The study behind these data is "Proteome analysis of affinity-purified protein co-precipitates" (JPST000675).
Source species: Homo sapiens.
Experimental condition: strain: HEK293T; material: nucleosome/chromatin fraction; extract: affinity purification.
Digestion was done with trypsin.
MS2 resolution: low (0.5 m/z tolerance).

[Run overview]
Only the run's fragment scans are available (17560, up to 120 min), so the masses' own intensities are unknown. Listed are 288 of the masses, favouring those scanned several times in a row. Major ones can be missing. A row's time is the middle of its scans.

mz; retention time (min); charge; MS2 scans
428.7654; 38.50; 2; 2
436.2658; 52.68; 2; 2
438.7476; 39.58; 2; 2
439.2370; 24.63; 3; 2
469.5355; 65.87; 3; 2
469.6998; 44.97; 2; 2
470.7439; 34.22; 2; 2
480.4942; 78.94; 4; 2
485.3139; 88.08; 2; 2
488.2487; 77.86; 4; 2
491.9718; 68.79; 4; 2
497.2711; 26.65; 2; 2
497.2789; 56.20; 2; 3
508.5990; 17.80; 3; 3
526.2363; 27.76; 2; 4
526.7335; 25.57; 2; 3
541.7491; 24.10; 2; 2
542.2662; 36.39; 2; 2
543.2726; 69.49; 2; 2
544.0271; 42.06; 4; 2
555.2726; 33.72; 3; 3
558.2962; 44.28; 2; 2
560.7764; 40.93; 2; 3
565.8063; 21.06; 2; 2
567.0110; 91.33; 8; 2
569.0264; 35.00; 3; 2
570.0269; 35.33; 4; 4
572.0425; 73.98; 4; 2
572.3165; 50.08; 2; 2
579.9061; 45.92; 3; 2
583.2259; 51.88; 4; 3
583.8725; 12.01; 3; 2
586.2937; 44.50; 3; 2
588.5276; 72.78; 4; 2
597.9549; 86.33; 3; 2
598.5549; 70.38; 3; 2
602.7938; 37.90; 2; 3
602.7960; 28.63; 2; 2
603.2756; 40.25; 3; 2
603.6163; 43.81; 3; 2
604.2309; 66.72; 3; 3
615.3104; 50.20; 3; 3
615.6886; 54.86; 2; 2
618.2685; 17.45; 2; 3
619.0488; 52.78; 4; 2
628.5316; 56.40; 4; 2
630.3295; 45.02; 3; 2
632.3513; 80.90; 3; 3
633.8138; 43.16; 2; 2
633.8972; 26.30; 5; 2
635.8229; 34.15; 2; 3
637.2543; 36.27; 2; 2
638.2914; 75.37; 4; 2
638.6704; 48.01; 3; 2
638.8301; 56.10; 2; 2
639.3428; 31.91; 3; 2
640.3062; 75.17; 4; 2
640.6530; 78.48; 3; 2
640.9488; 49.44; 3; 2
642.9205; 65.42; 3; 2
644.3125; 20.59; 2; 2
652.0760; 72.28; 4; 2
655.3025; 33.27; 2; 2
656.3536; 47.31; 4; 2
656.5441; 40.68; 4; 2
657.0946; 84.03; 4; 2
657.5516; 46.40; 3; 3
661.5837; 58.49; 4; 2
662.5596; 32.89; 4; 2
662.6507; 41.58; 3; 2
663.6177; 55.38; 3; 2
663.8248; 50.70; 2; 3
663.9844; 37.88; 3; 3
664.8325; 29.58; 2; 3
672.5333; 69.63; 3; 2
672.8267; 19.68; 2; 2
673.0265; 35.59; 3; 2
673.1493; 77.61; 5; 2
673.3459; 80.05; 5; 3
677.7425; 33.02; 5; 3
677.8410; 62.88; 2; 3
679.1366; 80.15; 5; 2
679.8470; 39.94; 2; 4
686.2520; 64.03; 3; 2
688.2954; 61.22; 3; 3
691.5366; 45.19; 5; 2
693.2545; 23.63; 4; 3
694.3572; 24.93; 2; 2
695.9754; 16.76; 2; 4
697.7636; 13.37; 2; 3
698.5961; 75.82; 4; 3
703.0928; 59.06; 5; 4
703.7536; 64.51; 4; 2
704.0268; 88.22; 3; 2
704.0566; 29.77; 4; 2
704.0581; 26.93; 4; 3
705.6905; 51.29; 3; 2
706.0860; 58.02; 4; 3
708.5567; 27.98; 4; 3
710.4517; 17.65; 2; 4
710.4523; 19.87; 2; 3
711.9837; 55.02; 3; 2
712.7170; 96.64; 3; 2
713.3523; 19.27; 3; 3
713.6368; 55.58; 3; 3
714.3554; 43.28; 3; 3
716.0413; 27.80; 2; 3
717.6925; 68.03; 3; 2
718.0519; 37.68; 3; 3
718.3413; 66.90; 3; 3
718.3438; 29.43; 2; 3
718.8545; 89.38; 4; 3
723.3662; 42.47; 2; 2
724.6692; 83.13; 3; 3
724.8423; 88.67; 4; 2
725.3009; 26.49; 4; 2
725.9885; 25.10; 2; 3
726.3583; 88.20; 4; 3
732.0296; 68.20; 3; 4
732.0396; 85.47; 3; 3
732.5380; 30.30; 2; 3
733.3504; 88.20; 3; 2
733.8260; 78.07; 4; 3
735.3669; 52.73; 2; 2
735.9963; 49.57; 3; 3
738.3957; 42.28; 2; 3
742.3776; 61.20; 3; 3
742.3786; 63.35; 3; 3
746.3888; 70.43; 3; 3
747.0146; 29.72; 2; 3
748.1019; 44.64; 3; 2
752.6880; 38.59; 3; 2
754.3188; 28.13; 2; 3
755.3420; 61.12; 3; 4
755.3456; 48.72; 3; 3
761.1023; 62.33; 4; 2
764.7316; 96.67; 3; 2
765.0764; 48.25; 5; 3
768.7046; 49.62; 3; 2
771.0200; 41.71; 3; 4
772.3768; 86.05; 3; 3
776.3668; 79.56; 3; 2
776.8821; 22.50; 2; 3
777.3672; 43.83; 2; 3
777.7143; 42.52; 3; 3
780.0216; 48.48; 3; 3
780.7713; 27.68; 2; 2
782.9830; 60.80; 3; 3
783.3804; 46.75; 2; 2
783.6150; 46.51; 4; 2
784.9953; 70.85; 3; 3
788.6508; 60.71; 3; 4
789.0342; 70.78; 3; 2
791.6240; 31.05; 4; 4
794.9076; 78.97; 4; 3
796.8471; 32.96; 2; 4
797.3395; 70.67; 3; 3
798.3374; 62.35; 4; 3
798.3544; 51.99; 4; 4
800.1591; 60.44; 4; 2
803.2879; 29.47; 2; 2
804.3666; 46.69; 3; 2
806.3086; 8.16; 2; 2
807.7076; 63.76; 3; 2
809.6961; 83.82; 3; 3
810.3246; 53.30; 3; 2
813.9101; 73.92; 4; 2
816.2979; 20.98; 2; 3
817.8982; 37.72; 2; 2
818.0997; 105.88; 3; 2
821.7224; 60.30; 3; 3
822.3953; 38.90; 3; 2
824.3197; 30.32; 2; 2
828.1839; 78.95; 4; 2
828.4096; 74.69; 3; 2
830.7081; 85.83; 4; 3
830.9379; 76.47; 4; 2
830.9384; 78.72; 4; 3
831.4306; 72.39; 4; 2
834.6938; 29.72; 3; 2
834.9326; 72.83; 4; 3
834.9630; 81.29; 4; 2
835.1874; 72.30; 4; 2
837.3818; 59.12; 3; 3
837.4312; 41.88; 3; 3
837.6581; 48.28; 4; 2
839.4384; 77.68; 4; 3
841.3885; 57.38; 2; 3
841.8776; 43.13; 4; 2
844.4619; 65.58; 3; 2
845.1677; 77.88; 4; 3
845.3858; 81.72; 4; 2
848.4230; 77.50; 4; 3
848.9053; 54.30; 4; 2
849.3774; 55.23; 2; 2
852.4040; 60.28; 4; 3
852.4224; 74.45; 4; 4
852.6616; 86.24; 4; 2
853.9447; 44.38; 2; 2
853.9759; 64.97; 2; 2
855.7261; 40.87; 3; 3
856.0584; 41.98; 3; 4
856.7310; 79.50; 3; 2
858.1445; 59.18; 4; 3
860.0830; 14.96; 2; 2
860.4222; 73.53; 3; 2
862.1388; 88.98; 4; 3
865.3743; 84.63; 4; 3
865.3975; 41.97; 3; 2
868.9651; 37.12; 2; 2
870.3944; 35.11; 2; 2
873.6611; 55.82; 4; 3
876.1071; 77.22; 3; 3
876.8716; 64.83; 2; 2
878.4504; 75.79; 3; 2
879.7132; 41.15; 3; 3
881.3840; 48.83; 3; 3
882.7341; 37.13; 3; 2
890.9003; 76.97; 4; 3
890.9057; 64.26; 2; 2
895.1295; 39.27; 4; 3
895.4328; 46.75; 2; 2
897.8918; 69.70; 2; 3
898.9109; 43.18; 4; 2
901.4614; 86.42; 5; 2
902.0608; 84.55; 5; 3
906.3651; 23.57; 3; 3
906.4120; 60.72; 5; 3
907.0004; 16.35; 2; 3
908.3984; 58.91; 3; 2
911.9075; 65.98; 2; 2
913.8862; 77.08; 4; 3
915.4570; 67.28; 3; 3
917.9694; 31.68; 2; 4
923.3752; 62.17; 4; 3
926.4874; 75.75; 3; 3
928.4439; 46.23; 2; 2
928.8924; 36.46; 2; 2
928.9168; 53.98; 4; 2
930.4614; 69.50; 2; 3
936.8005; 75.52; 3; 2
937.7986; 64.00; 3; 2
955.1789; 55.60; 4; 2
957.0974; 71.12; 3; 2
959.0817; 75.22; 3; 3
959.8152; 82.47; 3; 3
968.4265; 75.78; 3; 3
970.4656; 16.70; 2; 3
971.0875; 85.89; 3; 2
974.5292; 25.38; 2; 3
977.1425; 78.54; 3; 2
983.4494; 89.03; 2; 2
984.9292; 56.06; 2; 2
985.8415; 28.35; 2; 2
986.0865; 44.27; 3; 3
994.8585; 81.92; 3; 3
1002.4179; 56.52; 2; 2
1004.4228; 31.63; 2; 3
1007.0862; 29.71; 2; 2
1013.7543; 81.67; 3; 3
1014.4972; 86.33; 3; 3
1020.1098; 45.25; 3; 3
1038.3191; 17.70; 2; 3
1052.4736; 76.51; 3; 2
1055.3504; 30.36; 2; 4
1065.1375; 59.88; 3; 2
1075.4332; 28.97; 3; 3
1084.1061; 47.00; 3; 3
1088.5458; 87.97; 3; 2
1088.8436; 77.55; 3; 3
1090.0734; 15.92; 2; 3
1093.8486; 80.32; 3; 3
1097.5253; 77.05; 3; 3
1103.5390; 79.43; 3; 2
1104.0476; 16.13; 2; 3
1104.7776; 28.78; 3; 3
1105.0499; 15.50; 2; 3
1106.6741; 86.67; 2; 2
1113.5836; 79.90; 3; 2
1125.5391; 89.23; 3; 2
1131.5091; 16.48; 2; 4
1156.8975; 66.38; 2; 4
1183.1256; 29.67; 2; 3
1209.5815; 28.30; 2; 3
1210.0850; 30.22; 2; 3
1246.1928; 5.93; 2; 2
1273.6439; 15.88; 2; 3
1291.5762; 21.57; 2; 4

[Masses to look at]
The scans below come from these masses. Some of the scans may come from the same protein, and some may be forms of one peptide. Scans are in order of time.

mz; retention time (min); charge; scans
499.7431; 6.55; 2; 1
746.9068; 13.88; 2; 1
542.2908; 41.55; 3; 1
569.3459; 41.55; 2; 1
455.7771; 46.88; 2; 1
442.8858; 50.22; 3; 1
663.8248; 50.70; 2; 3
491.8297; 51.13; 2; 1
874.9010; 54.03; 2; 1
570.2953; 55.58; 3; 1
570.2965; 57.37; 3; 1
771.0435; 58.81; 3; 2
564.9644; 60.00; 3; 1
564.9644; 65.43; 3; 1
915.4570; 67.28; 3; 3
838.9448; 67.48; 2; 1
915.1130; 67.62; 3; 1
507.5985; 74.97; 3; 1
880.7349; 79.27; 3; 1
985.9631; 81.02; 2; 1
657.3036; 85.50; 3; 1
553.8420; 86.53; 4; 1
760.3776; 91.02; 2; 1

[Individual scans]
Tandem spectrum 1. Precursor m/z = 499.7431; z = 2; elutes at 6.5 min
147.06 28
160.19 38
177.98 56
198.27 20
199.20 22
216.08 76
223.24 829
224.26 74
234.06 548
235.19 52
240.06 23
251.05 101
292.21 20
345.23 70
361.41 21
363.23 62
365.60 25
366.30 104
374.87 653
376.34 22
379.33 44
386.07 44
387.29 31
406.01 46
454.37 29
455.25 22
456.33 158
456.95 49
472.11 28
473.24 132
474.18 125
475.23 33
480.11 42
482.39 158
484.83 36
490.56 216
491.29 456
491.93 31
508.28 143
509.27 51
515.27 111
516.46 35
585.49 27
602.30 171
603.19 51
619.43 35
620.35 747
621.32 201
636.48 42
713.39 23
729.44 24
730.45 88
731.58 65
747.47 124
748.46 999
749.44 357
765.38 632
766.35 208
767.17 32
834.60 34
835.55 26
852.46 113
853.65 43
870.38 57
Marked peaks: 147.06 [y(1)], 216.08 [y(2)-H2O], 223.24 [a(2)], 234.06 [y(2)], 251.05 [b(2)], 345.23 [y(3)-H2O], 363.23 [y(3)], 374.87 [y(6) 2+], 379.33 [b(3)], 456.33 [y(7) 2+], 473.24 [y(4)-H2O], 490.56 [precursor-H2O 2+], 491.29 [y(4)], 508.28 [b(4)], 509.27 [b(4) 13C], 602.30 [y(5)-H2O], 603.19 [y(5)-H2O 13C], 620.35 [y(5)], 621.32 [y(5) 13C], 636.48 [b(5)], 730.45 [y(6)-H2O], 747.47 [b(6)-H2O], 748.46 [y(6)], 749.44 [y(6) 13C], 765.38 [b(6)], 766.35 [b(6) 13C], 852.46 [b(7)], 853.65 [b(7) 13C]
Best hit: SYKEQESK
Match confidence: 99%

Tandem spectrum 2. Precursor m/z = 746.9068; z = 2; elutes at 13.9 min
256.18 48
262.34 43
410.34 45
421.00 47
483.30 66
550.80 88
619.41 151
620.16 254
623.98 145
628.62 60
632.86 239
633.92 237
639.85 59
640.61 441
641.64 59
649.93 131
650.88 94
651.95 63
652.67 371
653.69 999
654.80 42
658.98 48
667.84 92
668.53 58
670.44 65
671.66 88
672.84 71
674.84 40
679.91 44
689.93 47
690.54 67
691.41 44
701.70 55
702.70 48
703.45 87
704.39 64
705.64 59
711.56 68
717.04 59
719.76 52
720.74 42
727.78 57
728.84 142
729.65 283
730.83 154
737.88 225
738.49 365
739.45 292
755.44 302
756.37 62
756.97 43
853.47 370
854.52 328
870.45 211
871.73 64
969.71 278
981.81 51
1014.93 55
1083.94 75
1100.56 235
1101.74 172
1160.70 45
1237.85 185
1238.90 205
Marked peaks: 256.18 [b(2)], 262.34 [y(2)], 550.80 [y(9) 2+], 619.41 [y(10) 2+], 640.61 [y(5)], 641.64 [y(5) 13C], 690.54 [y(11) 2+], 737.88 [precursor-H2O 2+], 755.44 [y(6)], 756.37 [y(6) 13C], 853.47 [b(7)], 870.45 [y(7)], 969.71 [y(8)], 1100.56 [y(9)], 1101.74 [y(9) 13C], 1237.85 [y(10)]
Best hit: LK(+14.02)HMVDDKIHSR
Match confidence: 90%

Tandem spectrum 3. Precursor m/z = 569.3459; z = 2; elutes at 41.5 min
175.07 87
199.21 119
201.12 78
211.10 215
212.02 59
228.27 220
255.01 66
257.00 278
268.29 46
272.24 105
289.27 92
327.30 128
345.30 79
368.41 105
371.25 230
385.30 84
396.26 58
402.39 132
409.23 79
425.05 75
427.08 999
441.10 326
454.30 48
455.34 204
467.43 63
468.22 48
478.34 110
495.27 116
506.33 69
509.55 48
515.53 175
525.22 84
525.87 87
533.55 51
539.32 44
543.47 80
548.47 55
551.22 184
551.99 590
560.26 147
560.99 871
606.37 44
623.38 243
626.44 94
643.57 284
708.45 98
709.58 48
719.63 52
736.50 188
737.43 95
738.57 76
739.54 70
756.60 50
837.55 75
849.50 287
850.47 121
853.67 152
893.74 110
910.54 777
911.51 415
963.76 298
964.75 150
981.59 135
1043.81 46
Marked peaks: 175.07 [y(1)], 211.10 [b(2)-NH3], 228.27 [b(2)], 268.29 [b(3)-NH3], 272.24 [y(2)-NH3], 289.27 [y(2)], 385.30 [y(3)-NH3], 402.39 [y(3)], 467.43 [a(5)], 478.34 [b(5)-NH3], 495.27 [b(5)], 515.53 [y(4)], 606.37 [b(6)-NH3], 623.38 [b(6)], 626.44 [y(5)-NH3], 643.57 [y(5)], 719.63 [b(7)-NH3], 736.50 [b(7)], 737.43 [b(7) 13C], 756.60 [y(6)], 849.50 [b(8)], 850.47 [b(8) 13C], 853.67 [y(7)], 893.74 [y(8)-NH3], 910.54 [y(8)], 911.51 [y(8) 13C], 963.76 [b(9)], 964.75 [b(9) 13C]
Best hit: ARGPIQILNR
Match confidence: 99%

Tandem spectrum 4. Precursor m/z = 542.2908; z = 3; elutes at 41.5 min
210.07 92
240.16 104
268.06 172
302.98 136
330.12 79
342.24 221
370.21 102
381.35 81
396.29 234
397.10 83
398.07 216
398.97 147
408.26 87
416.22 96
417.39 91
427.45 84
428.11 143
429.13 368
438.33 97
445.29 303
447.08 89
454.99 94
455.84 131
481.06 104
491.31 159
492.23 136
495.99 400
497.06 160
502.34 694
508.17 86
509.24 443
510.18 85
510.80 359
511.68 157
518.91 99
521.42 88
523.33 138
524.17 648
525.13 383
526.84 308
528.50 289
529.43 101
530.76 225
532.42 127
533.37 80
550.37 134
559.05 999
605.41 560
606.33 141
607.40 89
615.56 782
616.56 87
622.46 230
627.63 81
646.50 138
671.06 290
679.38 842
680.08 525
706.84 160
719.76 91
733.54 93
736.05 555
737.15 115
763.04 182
Marked peaks: 240.16 [a(3)], 268.06 [b(3)], 396.29 [b(4)], 397.10 [b(4) 13C], 445.29 [y(7) 2+], 447.08 [b(8) 2+], 502.34 [y(8) 2+], 508.17 [y(4)], 509.24 [b(5)], 510.18 [b(5) 13C], 510.80 [b(9) 2+], 559.05 [y(9) 2+], 605.41 [y(5)], 606.33 [y(5) 13C], 615.56 [y(10) 2+], 622.46 [b(6)], 679.38 [y(11) 2+], 736.05 [y(12) 2+]
Best hit: GPIQILNRQPM(+15.99)EGR
Match confidence: 99%

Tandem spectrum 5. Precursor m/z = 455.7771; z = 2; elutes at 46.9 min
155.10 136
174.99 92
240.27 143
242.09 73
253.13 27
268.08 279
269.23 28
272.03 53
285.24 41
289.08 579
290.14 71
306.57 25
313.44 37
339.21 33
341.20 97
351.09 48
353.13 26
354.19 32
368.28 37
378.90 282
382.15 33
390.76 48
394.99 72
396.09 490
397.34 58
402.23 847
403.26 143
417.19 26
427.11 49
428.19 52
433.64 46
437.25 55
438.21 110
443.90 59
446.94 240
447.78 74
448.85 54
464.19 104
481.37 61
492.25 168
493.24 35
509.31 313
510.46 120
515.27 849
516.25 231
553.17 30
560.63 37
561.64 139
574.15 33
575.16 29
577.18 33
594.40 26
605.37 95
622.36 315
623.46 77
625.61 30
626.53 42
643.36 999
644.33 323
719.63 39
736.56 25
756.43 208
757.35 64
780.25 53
Relative to scan 3, the neutral mass is about 227.14 Da lighter. Recurring here: that scan's y(1), y(2), y(3), y(4), y(5) and y(6). Shifted by that mass: that scan's b(5) to 268.08 (b(3) here), b(6) to 396.09 (b(4) here), b(7) to 509.31 (b(5) here), b(8) to 622.36 (b(6) here).
Marked peaks: 155.10 [b(2)], 174.99 [y(1)], 240.27 [a(3)], 268.08 [b(3)], 289.08 [y(2)], 378.90 [y(6) 2+], 396.09 [b(4)], 402.23 [y(3)], 403.26 [y(3) 13C], 446.94 [precursor-H2O 2+], 492.25 [b(5)-NH3], 493.24 [b(5)-NH3 13C], 509.31 [b(5)], 510.46 [b(5) 13C], 515.27 [y(4)], 516.25 [y(4) 13C], 594.40 [a(6)], 605.37 [b(6)-NH3], 622.36 [b(6)], 623.46 [b(6) 13C], 643.36 [y(5)], 644.33 [y(5) 13C], 756.43 [y(6)], 757.35 [y(6) 13C]
Best hit: GPIQILNR
Match confidence: 99%

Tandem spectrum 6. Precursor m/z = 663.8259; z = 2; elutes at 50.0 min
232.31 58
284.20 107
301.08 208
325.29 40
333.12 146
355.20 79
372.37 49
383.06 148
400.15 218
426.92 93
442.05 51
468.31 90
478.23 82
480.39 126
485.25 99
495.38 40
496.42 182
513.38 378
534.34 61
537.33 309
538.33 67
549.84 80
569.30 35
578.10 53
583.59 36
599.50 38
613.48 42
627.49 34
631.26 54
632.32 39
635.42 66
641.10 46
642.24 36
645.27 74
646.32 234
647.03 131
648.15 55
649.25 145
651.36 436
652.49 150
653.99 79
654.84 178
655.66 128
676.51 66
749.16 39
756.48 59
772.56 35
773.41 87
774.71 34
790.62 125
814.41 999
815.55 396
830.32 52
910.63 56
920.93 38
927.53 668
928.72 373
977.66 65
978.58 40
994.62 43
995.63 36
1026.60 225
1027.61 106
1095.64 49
Marked peaks: 232.31 [y(2)], 284.20 [b(3)-NH3], 301.08 [b(3)], 333.12 [y(3)], 372.37 [a(4)], 383.06 [b(4)-NH3], 400.15 [b(4)], 480.39 [y(4)], 485.25 [a(5)], 495.38 [b(5)-H2O], 496.42 [b(5)-NH3], 513.38 [b(5)], 537.33 [y(5)], 538.33 [y(5) 13C], 635.42 [y(11) 2+], 651.36 [y(6)], 652.49 [y(6) 13C], 654.84 [precursor-H2O 2+], 676.51 [b(6)], 772.56 [b(7)-H2O], 773.41 [b(7)-NH3], 790.62 [b(7)], 814.41 [y(7)], 815.55 [y(7) 13C], 830.32 [b(8)-NH3], 910.63 [y(8)-NH3], 927.53 [y(8)], 928.72 [y(8) 13C], 994.62 [b(9)], 1026.60 [y(9)], 1027.61 [y(9) 13C], 1095.64 [b(10)]
Best hit: GNEVLYNGFTGR
Match confidence: 99%

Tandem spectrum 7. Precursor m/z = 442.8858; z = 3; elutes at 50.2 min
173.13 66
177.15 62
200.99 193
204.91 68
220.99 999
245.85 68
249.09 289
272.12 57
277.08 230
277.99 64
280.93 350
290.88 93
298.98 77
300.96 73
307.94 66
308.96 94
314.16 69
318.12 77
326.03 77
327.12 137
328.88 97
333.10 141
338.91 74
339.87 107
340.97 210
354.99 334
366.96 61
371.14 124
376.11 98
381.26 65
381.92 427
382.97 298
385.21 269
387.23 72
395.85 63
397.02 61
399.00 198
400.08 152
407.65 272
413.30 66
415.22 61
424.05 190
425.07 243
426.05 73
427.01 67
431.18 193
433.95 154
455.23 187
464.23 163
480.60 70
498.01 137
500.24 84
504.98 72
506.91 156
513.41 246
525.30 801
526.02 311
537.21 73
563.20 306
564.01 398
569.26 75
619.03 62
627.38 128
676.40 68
The same neutral mass as scan 6, in a different charge state and at about the same time. The peaks in common include that scan's b(5), b(6), y(3) and y(5).
Marked peaks: 333.10 [y(3)], 407.65 [y(7) 2+], 464.23 [y(8) 2+], 498.01 [b(9) 2+], 513.41 [b(5)], 537.21 [y(5)], 676.40 [b(6)]
Best hit: GNEVLYNGFTGR
Match confidence: 99%

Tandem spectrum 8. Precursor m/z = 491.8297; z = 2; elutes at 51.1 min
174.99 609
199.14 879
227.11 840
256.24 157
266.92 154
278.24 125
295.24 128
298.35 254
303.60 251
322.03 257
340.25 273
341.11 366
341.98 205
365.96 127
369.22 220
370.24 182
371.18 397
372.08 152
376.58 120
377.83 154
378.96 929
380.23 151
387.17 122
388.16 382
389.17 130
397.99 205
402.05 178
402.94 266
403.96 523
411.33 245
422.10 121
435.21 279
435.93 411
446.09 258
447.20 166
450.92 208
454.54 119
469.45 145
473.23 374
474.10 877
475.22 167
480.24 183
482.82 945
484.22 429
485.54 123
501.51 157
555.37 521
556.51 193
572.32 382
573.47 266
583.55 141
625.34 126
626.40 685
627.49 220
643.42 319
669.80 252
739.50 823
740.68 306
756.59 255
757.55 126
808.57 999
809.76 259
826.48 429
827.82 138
Marked peaks: 174.99 [y(1)], 199.14 [a(2)], 227.11 [b(2)], 340.25 [b(3)], 378.96 [y(7) 2+], 388.16 [y(3)], 389.17 [y(3) 13C], 411.33 [b(4)], 482.82 [precursor-H2O 2+], 572.32 [y(5)], 643.42 [y(6)], 756.59 [y(7)], 757.55 [y(7) 13C], 808.57 [b(8)], 809.76 [b(8) 13C]
Best hit: LLLAALGRR
Match confidence: 99%

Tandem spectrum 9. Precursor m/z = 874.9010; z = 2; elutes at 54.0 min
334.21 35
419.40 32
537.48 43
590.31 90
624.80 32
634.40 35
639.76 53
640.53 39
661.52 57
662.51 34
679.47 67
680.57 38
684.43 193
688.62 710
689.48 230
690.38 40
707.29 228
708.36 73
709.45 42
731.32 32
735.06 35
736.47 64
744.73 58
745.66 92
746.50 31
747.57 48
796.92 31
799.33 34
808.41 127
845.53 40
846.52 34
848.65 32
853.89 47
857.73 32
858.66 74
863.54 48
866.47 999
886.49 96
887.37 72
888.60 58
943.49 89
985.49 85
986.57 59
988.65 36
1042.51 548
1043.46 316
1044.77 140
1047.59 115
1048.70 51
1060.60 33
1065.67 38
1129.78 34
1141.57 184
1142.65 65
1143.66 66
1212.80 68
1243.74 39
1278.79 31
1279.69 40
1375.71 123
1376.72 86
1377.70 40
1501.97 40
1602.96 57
Marked peaks: 590.31 [b(5)-H2O], 684.43 [y(5)], 688.62 [y(12) 2+], 707.29 [b(6)], 708.36 [b(6) 13C], 799.33 [y(6)], 845.53 [b(8)-H2O], 863.54 [b(8)], 886.49 [y(7)], 985.49 [y(8)], 986.57 [y(8) 13C], 1042.51 [y(9)], 1043.46 [y(9) 13C], 1047.59 [b(10)-H2O], 1048.70 [b(10)-H2O 13C], 1065.67 [b(10)], 1141.57 [y(10)], 1142.65 [y(10) 13C], 1278.79 [y(11)], 1375.71 [y(12)], 1376.72 [y(12) 13C]
Best hit: EMLPHVGVSDFC(+57.02)ETK
Match confidence: 99%

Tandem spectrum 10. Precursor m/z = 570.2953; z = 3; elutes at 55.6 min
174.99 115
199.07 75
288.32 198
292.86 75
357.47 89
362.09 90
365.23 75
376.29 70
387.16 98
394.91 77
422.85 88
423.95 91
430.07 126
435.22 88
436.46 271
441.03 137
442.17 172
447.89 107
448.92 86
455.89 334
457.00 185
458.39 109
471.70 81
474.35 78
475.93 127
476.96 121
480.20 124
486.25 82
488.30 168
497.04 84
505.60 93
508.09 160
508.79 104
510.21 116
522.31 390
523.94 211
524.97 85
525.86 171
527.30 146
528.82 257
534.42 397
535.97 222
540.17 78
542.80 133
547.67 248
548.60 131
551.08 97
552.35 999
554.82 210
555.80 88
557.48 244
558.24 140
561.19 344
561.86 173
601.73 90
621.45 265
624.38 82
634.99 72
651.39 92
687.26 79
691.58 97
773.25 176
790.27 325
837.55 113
Marked peaks: 288.32 [y(2)], 435.22 [y(3)], 522.31 [y(4)], 621.45 [y(5)], 837.55 [y(7)]
Best hit: RQM(+15.99)DIIVSEVSM(+15.99)IR
Match confidence: 99%

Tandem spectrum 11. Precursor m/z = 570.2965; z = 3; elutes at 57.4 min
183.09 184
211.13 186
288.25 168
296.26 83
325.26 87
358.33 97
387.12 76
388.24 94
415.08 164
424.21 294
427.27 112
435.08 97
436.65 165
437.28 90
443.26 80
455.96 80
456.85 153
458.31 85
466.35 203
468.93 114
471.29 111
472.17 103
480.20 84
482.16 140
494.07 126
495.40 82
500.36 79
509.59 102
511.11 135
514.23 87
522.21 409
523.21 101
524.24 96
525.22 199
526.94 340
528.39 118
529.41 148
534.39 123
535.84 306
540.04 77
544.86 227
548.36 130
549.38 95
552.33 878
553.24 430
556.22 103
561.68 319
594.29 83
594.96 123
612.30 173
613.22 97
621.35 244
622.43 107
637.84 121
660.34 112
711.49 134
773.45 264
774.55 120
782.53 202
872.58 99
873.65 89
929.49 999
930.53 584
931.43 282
The same precursor as scan 10, but 2 min later. Recurring here: that scan's y(2), y(3), y(4) and y(5).
Marked peaks: 288.25 [y(2)], 387.12 [b(6) 2+], 435.08 [y(3)], 468.93 [y(8) 2+], 480.20 [b(8) 2+], 522.21 [y(4)], 523.21 [y(4) 13C], 525.22 [y(9) 2+], 535.84 [b(9)-H2O 2+], 544.86 [b(9) 2+], 594.29 [b(10) 2+], 621.35 [y(5)], 622.43 [y(5) 13C], 637.84 [b(11) 2+], 660.34 [b(5)], 711.49 [b(12) 2+], 773.45 [b(6)], 774.55 [b(6) 13C], 872.58 [b(7)]
Best hit: RQM(+15.99)DIIVSEVSM(+15.99)IR
Match confidence: 99%

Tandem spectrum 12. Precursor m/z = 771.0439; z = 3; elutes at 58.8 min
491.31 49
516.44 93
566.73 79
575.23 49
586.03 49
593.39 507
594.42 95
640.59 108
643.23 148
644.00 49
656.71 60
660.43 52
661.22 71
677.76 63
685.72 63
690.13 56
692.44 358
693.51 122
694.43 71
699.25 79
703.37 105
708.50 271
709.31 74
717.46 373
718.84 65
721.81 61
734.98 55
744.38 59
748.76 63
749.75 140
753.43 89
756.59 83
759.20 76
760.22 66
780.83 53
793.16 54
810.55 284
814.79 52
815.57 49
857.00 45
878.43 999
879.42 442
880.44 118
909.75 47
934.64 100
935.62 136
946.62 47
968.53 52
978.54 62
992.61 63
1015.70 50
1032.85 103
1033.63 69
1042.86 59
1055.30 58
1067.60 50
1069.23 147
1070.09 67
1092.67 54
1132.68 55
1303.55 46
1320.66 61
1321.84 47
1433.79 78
Marked peaks: 516.44 [b(9) 2+], 593.39 [y(5)], 594.42 [y(5) 13C], 692.44 [y(6)], 693.51 [y(6) 13C], 708.50 [b(13)-H2O 2+], 717.46 [b(13) 2+], 810.55 [b(14) 2+], 878.43 [y(7)], 879.42 [y(7) 13C], 934.64 [b(8)], 1032.85 [y(18) 2+], 1069.23 [b(19) 2+], 1092.67 [y(9)], 1132.68 [b(10)], 1320.66 [b(12)], 1321.84 [b(12) 13C], 1433.79 [b(13)]
Best hit: SC(+57.02)LENSSRPTSTIWVSM(+15.99)LAR
Match confidence: 99%

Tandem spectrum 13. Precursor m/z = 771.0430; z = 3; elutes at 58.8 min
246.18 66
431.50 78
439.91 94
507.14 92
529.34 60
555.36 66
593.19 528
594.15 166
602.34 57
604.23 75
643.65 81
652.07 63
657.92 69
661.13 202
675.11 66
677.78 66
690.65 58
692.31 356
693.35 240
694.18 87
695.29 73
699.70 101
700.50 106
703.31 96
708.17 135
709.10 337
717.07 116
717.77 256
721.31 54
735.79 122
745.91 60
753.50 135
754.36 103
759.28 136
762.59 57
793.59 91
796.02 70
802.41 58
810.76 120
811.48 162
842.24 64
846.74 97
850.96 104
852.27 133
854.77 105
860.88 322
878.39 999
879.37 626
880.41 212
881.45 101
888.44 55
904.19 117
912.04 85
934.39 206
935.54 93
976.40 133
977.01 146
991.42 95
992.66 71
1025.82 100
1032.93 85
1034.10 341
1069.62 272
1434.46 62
Same precursor as scan 12 and at about the same time. Shared peaks include that scan's b(8), b(13) 2+, y(5), y(6), y(7) and y(18) 2+.
Marked peaks: 246.18 [y(2)], 439.91 [y(7) 2+], 593.19 [y(5)], 594.15 [y(5) 13C], 604.23 [b(5)], 661.13 [b(12) 2+], 692.31 [y(6)], 717.77 [b(13) 2+], 810.76 [y(14) 2+ or b(14) 2+], 850.96 [b(15)-H2O 2+], 854.77 [y(15) 2+], 878.39 [y(7)], 879.37 [y(7) 13C], 934.39 [b(8)], 935.54 [b(8) 13C], 976.40 [y(17) 2+], 977.01 [b(17) 2+], 991.42 [y(8)], 1032.93 [y(18) 2+]
Best hit: SC(+57.02)LENSSRPTSTIWVSM(+15.99)LAR
Match confidence: 99%

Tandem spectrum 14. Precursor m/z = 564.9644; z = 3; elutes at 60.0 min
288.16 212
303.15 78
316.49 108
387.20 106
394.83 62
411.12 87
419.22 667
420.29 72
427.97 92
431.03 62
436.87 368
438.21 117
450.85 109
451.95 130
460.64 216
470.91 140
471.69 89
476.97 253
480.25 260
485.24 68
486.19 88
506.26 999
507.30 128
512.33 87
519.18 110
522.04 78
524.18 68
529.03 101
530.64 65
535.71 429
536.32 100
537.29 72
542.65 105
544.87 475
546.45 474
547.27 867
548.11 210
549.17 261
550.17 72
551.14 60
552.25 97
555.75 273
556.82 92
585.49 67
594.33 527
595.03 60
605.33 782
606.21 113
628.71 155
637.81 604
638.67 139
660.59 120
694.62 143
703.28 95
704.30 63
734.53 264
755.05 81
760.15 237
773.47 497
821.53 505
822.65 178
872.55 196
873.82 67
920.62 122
Against scan 10, this peptide measures about 15.99 Da lighter. The peaks in common include that scan's y(2). Moved by the same mass: scan 10's y(3) to 419.22, y(4) to 506.26, y(5) to 605.33, y(7) to 821.53.
Marked peaks: 288.16 [y(2)], 303.15 [y(5) 2+], 387.20 [b(6) 2+], 411.12 [y(7) 2+], 419.22 [y(3)], 420.29 [y(3) 13C], 436.87 [b(7) 2+], 460.64 [y(8) 2+], 480.25 [b(8) 2+], 506.26 [y(4)], 507.30 [y(4) 13C], 544.87 [b(9) 2+], 547.27 [b(4)], 548.11 [b(4) 13C], 585.49 [b(10)-H2O 2+], 594.33 [b(10) 2+], 605.33 [y(5)], 606.21 [y(5) 13C], 637.81 [b(11) 2+], 703.28 [b(12) 2+], 734.53 [y(6)], 760.15 [b(13) 2+ or y(13)-H2O 2+], 773.47 [b(6)], 821.53 [y(7)], 822.65 [y(7) 13C], 872.55 [b(7)], 920.62 [y(8)]
Best hit: RQM(+15.99)DIIVSEVSMIR
Match confidence: 99%

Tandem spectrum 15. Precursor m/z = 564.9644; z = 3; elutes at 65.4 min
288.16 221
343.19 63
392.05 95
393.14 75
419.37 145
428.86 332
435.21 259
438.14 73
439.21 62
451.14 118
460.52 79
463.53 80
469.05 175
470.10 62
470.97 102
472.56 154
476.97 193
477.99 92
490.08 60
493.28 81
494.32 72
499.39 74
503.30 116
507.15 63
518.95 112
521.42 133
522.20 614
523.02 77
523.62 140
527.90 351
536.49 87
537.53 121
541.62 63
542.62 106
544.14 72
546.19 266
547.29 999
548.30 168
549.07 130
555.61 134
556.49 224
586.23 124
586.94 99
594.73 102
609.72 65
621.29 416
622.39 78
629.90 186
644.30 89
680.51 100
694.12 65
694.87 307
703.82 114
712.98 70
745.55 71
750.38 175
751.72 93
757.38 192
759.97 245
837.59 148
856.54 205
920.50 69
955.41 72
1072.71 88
Compared with scan 10, the neutral mass is about 15.99 Da lighter. The peaks in common include that scan's y(2), y(3), y(4) and y(5).
Marked peaks: 288.16 [y(2)], 419.37 [y(7) 2+], 428.86 [b(7) 2+], 435.21 [y(3)], 469.05 [y(8) 2+], 472.56 [b(8) 2+], 522.20 [y(4)], 523.02 [y(4) 13C], 527.90 [b(9)-H2O 2+], 586.23 [b(10) 2+], 621.29 [y(5)], 622.39 [y(5) 13C], 629.90 [b(11) 2+], 644.30 [b(5)], 703.82 [b(12) 2+], 750.38 [y(6)], 757.38 [b(6)], 759.97 [b(13) 2+ or y(13)-H2O 2+], 856.54 [b(7)]
Best hit: RQMDIIVSEVSM(+15.99)IR
Match confidence: 99%

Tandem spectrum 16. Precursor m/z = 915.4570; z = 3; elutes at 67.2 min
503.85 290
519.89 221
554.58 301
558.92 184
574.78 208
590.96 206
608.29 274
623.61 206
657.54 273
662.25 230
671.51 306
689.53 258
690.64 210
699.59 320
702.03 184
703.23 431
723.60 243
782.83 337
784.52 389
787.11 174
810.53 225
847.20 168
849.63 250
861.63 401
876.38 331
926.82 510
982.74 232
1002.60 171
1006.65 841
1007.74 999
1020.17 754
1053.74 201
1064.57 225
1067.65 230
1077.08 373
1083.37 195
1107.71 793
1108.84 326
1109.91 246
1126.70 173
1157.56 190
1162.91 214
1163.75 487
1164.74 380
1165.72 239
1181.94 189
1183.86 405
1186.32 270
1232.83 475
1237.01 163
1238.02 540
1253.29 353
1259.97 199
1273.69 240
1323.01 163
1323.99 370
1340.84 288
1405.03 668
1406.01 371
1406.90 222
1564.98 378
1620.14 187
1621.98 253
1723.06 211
Marked peaks: 554.58 [y(11) 2+], 590.96 [b(10) 2+], 689.53 [b(6)-H2O], 703.23 [y(14) 2+], 723.60 [y(7)], 782.83 [y(15) 2+], 810.53 [b(14)-H2O 2+], 926.82 [y(18) 2+], 1002.60 [b(18)-H2O 2+], 1006.65 [y(10)], 1053.74 [a(9)], 1064.57 [b(9)-NH3], 1107.71 [y(11)], 1108.84 [y(11) 13C], 1126.70 [y(21) 2+], 1183.86 [y(22) 2+], 1237.01 [y(12)], 1340.84 [b(11)], 1405.03 [y(14)], 1406.01 [y(14) 13C], 1564.98 [y(15)]
Best hit: QLHNTLWGMVC(+57.02)PAETPEGHAVGLVK
Match confidence: 90%

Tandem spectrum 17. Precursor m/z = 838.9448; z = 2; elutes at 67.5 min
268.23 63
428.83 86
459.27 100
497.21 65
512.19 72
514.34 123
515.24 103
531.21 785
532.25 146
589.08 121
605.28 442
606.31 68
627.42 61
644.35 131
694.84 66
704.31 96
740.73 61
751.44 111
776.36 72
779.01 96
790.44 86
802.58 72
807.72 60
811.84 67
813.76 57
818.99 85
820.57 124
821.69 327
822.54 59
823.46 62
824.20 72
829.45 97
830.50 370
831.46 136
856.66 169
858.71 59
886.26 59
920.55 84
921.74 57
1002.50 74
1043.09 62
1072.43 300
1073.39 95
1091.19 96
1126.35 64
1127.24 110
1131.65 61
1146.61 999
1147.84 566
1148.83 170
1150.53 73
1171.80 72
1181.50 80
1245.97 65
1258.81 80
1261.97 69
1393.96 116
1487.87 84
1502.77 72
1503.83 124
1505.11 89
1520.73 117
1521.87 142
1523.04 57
Compared with scan 14, the neutral mass is about 16.00 Da lighter. Shared peaks include that scan's y(5) and y(8). Moved by the same mass, divided by the ion's charge: scan 14's b(4) to 531.21, b(7) 2+ to 428.83.
Marked peaks: 268.23 [b(2)-NH3], 428.83 [b(7) 2+], 531.21 [b(4)], 532.25 [b(4) 13C], 605.28 [y(5)], 606.31 [y(5) 13C], 644.35 [b(5)], 920.55 [y(8)], 921.74 [y(8) 13C], 1072.43 [b(9)], 1073.39 [b(9) 13C], 1146.61 [y(10)], 1520.73 [y(13)]
Best hit: RQMDIIVSEVSMIR
Match confidence: 99%

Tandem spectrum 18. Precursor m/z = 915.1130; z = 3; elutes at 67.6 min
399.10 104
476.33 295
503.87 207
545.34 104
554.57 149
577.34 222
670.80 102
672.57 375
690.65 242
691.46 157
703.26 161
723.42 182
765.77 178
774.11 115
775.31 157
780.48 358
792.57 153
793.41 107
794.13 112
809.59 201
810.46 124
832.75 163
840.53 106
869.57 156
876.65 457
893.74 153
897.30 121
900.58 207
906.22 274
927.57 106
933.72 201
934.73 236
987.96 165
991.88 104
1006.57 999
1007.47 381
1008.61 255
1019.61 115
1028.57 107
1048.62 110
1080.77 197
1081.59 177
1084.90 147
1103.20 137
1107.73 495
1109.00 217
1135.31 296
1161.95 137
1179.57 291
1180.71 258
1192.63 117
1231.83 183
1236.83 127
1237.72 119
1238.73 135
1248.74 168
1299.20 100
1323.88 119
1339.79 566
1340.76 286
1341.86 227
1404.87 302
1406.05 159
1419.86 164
Against scan 16, this peptide measures about 1.03 Da lighter. The peaks in common include that scan's y(10), y(11), y(11) 2+, y(12), y(14) and y(14) 2+.
Marked peaks: 476.33 [b(4)], 554.57 [y(11) 2+], 577.34 [b(5)], 672.57 [b(6)-H2O], 690.65 [b(6)], 703.26 [y(14) 2+], 723.42 [y(7) or y(20) 3+], 780.48 [y(8)], 832.75 [y(16) 2+], 869.57 [b(15) 2+], 876.65 [b(7)], 906.22 [y(17) 2+], 933.72 [b(8)], 934.73 [y(18) 2+], 1006.57 [y(10)], 1007.47 [y(10) 13C], 1080.77 [b(9)], 1107.73 [y(11)], 1179.57 [b(10)], 1180.71 [b(10) 13C], 1236.83 [y(12)], 1237.72 [y(12) 13C], 1299.20 [b(24) 2+], 1339.79 [b(11)], 1340.76 [b(11) 13C], 1404.87 [y(14)], 1406.05 [y(14) 13C]
Best hit: (-17.03)-QLHNTLWGM(+15.99)VC(+57.02)PAETPEGHAVGLVK
Match confidence: 99%

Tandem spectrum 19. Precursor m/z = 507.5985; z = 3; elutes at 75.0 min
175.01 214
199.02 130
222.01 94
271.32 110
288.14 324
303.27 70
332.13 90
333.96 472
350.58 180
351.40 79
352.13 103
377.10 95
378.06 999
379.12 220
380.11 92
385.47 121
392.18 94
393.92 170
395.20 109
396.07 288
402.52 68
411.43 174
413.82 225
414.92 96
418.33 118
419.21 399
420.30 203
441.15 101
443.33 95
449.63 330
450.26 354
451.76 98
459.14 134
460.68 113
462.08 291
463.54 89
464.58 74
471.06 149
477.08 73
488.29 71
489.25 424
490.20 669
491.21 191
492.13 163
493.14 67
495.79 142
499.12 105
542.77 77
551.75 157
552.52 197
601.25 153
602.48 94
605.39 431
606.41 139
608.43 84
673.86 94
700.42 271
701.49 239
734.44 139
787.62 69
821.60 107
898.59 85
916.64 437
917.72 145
Relative to scan 14, the neutral mass is about 172.10 Da lighter. Recurring here: scan 14's y(2), y(3), y(5), y(5) 2+, y(6), y(7), y(7) 2+ and y(8) 2+. Moved by the same mass, divided by the ion's charge: scan 14's b(6) to 601.25 (b(5) here), b(7) to 700.42 (b(6) here), b(11) 2+ to 551.75 (b(10) 2+ here).
Marked peaks: 175.01 [y(1)], 288.14 [y(2)], 303.27 [y(5) 2+], 411.43 [y(7) 2+], 419.21 [y(3)], 449.63 [b(8)-H2O 2+], 460.68 [y(8) 2+], 542.77 [b(10)-H2O 2+], 551.75 [b(10) 2+], 601.25 [b(5)], 605.39 [y(5)], 606.41 [y(5) 13C], 608.43 [b(11)-H2O 2+], 673.86 [b(12) 2+], 700.42 [b(6)], 734.44 [y(6)], 787.62 [b(7)], 821.60 [y(7)], 916.64 [b(8)], 917.72 [b(8) 13C]
Best hit: QMDIIVSEVSMIR
Match confidence: 99%

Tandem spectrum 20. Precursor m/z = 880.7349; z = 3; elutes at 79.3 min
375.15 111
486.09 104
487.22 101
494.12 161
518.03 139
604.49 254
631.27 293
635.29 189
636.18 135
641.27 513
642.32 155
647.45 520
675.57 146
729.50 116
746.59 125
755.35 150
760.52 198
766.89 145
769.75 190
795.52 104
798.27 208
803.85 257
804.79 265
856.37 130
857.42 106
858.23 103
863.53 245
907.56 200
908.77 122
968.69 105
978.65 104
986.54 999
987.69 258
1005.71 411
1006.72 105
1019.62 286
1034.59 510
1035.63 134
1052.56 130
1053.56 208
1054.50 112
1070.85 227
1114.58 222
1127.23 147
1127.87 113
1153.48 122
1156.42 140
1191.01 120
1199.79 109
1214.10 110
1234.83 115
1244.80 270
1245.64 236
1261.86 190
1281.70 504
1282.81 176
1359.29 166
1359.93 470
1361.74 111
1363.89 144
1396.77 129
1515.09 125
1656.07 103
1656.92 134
Marked peaks: 631.27 [b(5)], 641.27 [y(12) 2+], 647.45 [y(6)], 755.35 [y(14) 2+], 760.52 [y(7)], 856.37 [b(7)-H2O], 907.56 [y(8)], 1005.71 [y(18) 2+], 1034.59 [b(8)], 1035.63 [b(8) 13C], 1052.56 [y(9)-H2O], 1070.85 [y(9)], 1114.58 [b(9)-NH3], 1127.87 [y(10)], 1244.80 [b(10)], 1245.64 [b(10) 13C], 1281.70 [y(12)], 1282.81 [y(12) 13C], 1359.93 [b(11)], 1396.77 [y(13)]
Best hit: DLC(+57.02)ELNEC(+57.02)PLDPGGYFIINGSEK
Match confidence: 99%

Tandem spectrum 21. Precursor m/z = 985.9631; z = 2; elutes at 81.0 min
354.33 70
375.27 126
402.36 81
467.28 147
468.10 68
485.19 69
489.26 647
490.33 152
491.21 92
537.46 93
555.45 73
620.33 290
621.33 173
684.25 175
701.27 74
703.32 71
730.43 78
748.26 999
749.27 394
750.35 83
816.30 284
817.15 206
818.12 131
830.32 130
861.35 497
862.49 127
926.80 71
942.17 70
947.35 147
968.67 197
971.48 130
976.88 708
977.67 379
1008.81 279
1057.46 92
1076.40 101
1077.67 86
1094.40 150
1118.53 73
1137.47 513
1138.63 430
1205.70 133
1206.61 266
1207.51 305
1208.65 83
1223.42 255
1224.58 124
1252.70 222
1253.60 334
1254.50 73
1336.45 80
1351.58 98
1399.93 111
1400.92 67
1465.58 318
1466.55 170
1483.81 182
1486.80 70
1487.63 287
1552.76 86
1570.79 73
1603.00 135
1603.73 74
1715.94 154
Marked peaks: 402.36 [y(3)], 467.28 [b(4)-H2O], 485.19 [b(4)], 489.26 [y(4)], 490.33 [y(4) 13C], 620.33 [y(5)], 701.27 [b(6)-H2O], 730.43 [y(6)-H2O], 748.26 [y(6)], 749.27 [y(6) 13C], 816.30 [b(7)-H2O], 861.35 [y(7)], 862.49 [y(7) 13C], 976.88 [precursor-H2O 2+], 1137.47 [y(9)], 1138.63 [y(9) 13C], 1206.61 [b(10)-NH3], 1223.42 [b(10)], 1224.58 [b(10) 13C], 1252.70 [y(10)], 1351.58 [b(11)], 1465.58 [b(12)-NH3], 1466.55 [b(12)-NH3 13C], 1486.80 [y(12)]
Best hit: QQLDSFDEFIQMSVQR
Match confidence: 99%

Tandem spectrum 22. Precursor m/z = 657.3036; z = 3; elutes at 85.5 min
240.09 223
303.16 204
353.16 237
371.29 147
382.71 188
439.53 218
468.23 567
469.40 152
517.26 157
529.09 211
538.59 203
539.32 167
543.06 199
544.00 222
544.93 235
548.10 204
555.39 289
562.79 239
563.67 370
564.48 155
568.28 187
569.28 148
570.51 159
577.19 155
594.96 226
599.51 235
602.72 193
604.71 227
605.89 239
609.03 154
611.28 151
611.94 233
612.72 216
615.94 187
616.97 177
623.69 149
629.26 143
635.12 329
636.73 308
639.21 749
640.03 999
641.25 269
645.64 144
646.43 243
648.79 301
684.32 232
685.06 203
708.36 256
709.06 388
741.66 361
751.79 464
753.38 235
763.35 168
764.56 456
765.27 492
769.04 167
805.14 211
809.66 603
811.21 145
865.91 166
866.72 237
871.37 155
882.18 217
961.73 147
Marked peaks: 240.09 [b(2)], 303.16 [y(2)], 353.16 [b(3)], 439.53 [y(7) 2+], 468.23 [b(4)], 469.40 [b(4) 13C], 555.39 [b(5)], 635.12 [y(10) 2+], 636.73 [y(5)], 741.66 [b(12) 2+], 751.79 [y(12) 2+], 764.56 [y(6)], 809.66 [y(13) 2+]
Best hit: (-17.03)-QQLDSFDEFIQM(+15.99)SVQR
Match confidence: 99%

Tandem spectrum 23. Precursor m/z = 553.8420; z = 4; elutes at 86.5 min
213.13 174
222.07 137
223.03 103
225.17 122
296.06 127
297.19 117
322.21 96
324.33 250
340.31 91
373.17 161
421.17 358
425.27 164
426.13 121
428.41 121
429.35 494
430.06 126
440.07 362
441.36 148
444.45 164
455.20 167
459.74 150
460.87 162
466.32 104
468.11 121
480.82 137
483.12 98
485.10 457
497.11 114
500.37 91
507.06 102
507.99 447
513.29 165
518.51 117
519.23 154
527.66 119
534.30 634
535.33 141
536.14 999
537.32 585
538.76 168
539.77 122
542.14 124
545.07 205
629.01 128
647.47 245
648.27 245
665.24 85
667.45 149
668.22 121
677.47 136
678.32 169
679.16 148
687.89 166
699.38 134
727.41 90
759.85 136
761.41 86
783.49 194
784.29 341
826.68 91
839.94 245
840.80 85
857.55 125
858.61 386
Marked peaks: 213.13 [b(2)], 322.21 [y(2)], 421.17 [y(3)], 429.35 [y(7) 2+], 500.37 [b(9) 2+], 534.30 [y(4)], 535.33 [y(4) 13C], 629.01 [b(11) 2+], 647.47 [y(5)], 678.32 [b(12) 2+], 783.49 [b(14) 2+], 839.94 [b(15) 2+], 857.55 [y(7)]
Best hit: IVATLPYIKQEVPIIIVFR
Match confidence: 99%

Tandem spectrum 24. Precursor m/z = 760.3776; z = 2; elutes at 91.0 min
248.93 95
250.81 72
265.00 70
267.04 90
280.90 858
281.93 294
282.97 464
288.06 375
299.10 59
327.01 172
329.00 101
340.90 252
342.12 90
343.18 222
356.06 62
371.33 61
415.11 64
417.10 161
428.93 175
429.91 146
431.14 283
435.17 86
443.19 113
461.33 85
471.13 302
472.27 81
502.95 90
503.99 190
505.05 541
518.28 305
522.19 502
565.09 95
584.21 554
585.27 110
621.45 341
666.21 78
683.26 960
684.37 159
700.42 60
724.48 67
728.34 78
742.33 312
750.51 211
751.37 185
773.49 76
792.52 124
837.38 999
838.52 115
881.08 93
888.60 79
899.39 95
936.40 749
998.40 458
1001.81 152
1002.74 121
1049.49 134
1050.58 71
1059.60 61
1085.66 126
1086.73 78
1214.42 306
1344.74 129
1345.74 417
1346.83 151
Relative to scan 15, the neutral mass is about 173.13 Da lighter. Recurring here: scan 15's y(2), y(3), y(4) and y(5). Shifted by that mass: scan 15's b(5) to 471.13 (b(4) here), b(6) to 584.21 (b(5) here), b(7) to 683.26 (b(6) here).
Marked peaks: 288.06 [y(2)], 340.90 [b(3)-NH3], 417.10 [y(3)-H2O], 435.17 [y(3)], 443.19 [a(4)], 471.13 [b(4)], 472.27 [b(4) 13C], 522.19 [y(4)], 584.21 [b(5)], 585.27 [b(5) 13C], 621.45 [y(5)], 666.21 [b(6)-NH3], 683.26 [b(6)], 684.37 [b(6) 13C], 837.38 [y(7)], 838.52 [y(7) 13C], 899.39 [b(8)], 936.40 [y(8)], 998.40 [b(9)], 1049.49 [y(9)], 1050.58 [y(9) 13C], 1214.42 [b(11)-H2O]
Best hit: (-17.03)-QMDIIVSEVSM(+15.99)IR
Match confidence: 99%

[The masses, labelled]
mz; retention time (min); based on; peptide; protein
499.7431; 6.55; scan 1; SYKEQESK; POLR2B
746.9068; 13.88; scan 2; LK(+14.02)HMVDDKIHSR; POLR2B
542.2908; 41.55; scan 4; GPIQILNRQPM(+15.99)EGR; POLR2B
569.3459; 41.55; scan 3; ARGPIQILNR; POLR2B
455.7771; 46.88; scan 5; GPIQILNR; POLR2B
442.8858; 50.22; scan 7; GNEVLYNGFTGR; POLR2B
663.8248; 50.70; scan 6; GNEVLYNGFTGR; POLR2B
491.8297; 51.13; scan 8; LLLAALGRR; POLR2B
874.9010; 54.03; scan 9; EMLPHVGVSDFC(+57.02)ETK; POLR2B
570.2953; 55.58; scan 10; RQM(+15.99)DIIVSEVSM(+15.99)IR; POLR2B
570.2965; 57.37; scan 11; RQM(+15.99)DIIVSEVSM(+15.99)IR; POLR2B
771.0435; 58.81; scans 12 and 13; SC(+57.02)LENSSRPTSTIWVSM(+15.99)LAR; POLR2B
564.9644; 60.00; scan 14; RQM(+15.99)DIIVSEVSMIR; POLR2B
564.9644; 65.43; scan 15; RQMDIIVSEVSM(+15.99)IR; POLR2B
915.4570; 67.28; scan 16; QLHNTLWGMVC(+57.02)PAETPEGHAVGLVK; POLR2B
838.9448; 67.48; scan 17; RQMDIIVSEVSMIR; POLR2B
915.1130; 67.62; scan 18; (-17.03)-QLHNTLWGM(+15.99)VC(+57.02)PAETPEGHAVGLVK; POLR2B
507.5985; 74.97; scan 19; QMDIIVSEVSMIR; POLR2B
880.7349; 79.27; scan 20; DLC(+57.02)ELNEC(+57.02)PLDPGGYFIINGSEK; POLR2B
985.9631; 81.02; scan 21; QQLDSFDEFIQMSVQR; POLR2B
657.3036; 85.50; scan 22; (-17.03)-QQLDSFDEFIQM(+15.99)SVQR; POLR2B
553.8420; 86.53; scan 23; IVATLPYIKQEVPIIIVFR; POLR2B
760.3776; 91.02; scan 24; (-17.03)-QMDIIVSEVSM(+15.99)IR; POLR2B

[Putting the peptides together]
- Scans 1, 2, 3, 4, 5, 6, 7, 8, 9, 10, 11, 12, 13, 14, 15, 16, 17, 18, 19, 20, 21, 22, 23 and 24: 15 peptides of DNA-directed RNA polymerase II subunit RPB2 (POLR2B, P30876). These scans cover residues 42-57, 170-192, 223-242, 256-274, 346-360, 372-380, 500-524, 592-605, 813-820, 1024-1035 and 1051-1078 of its 1174 residues.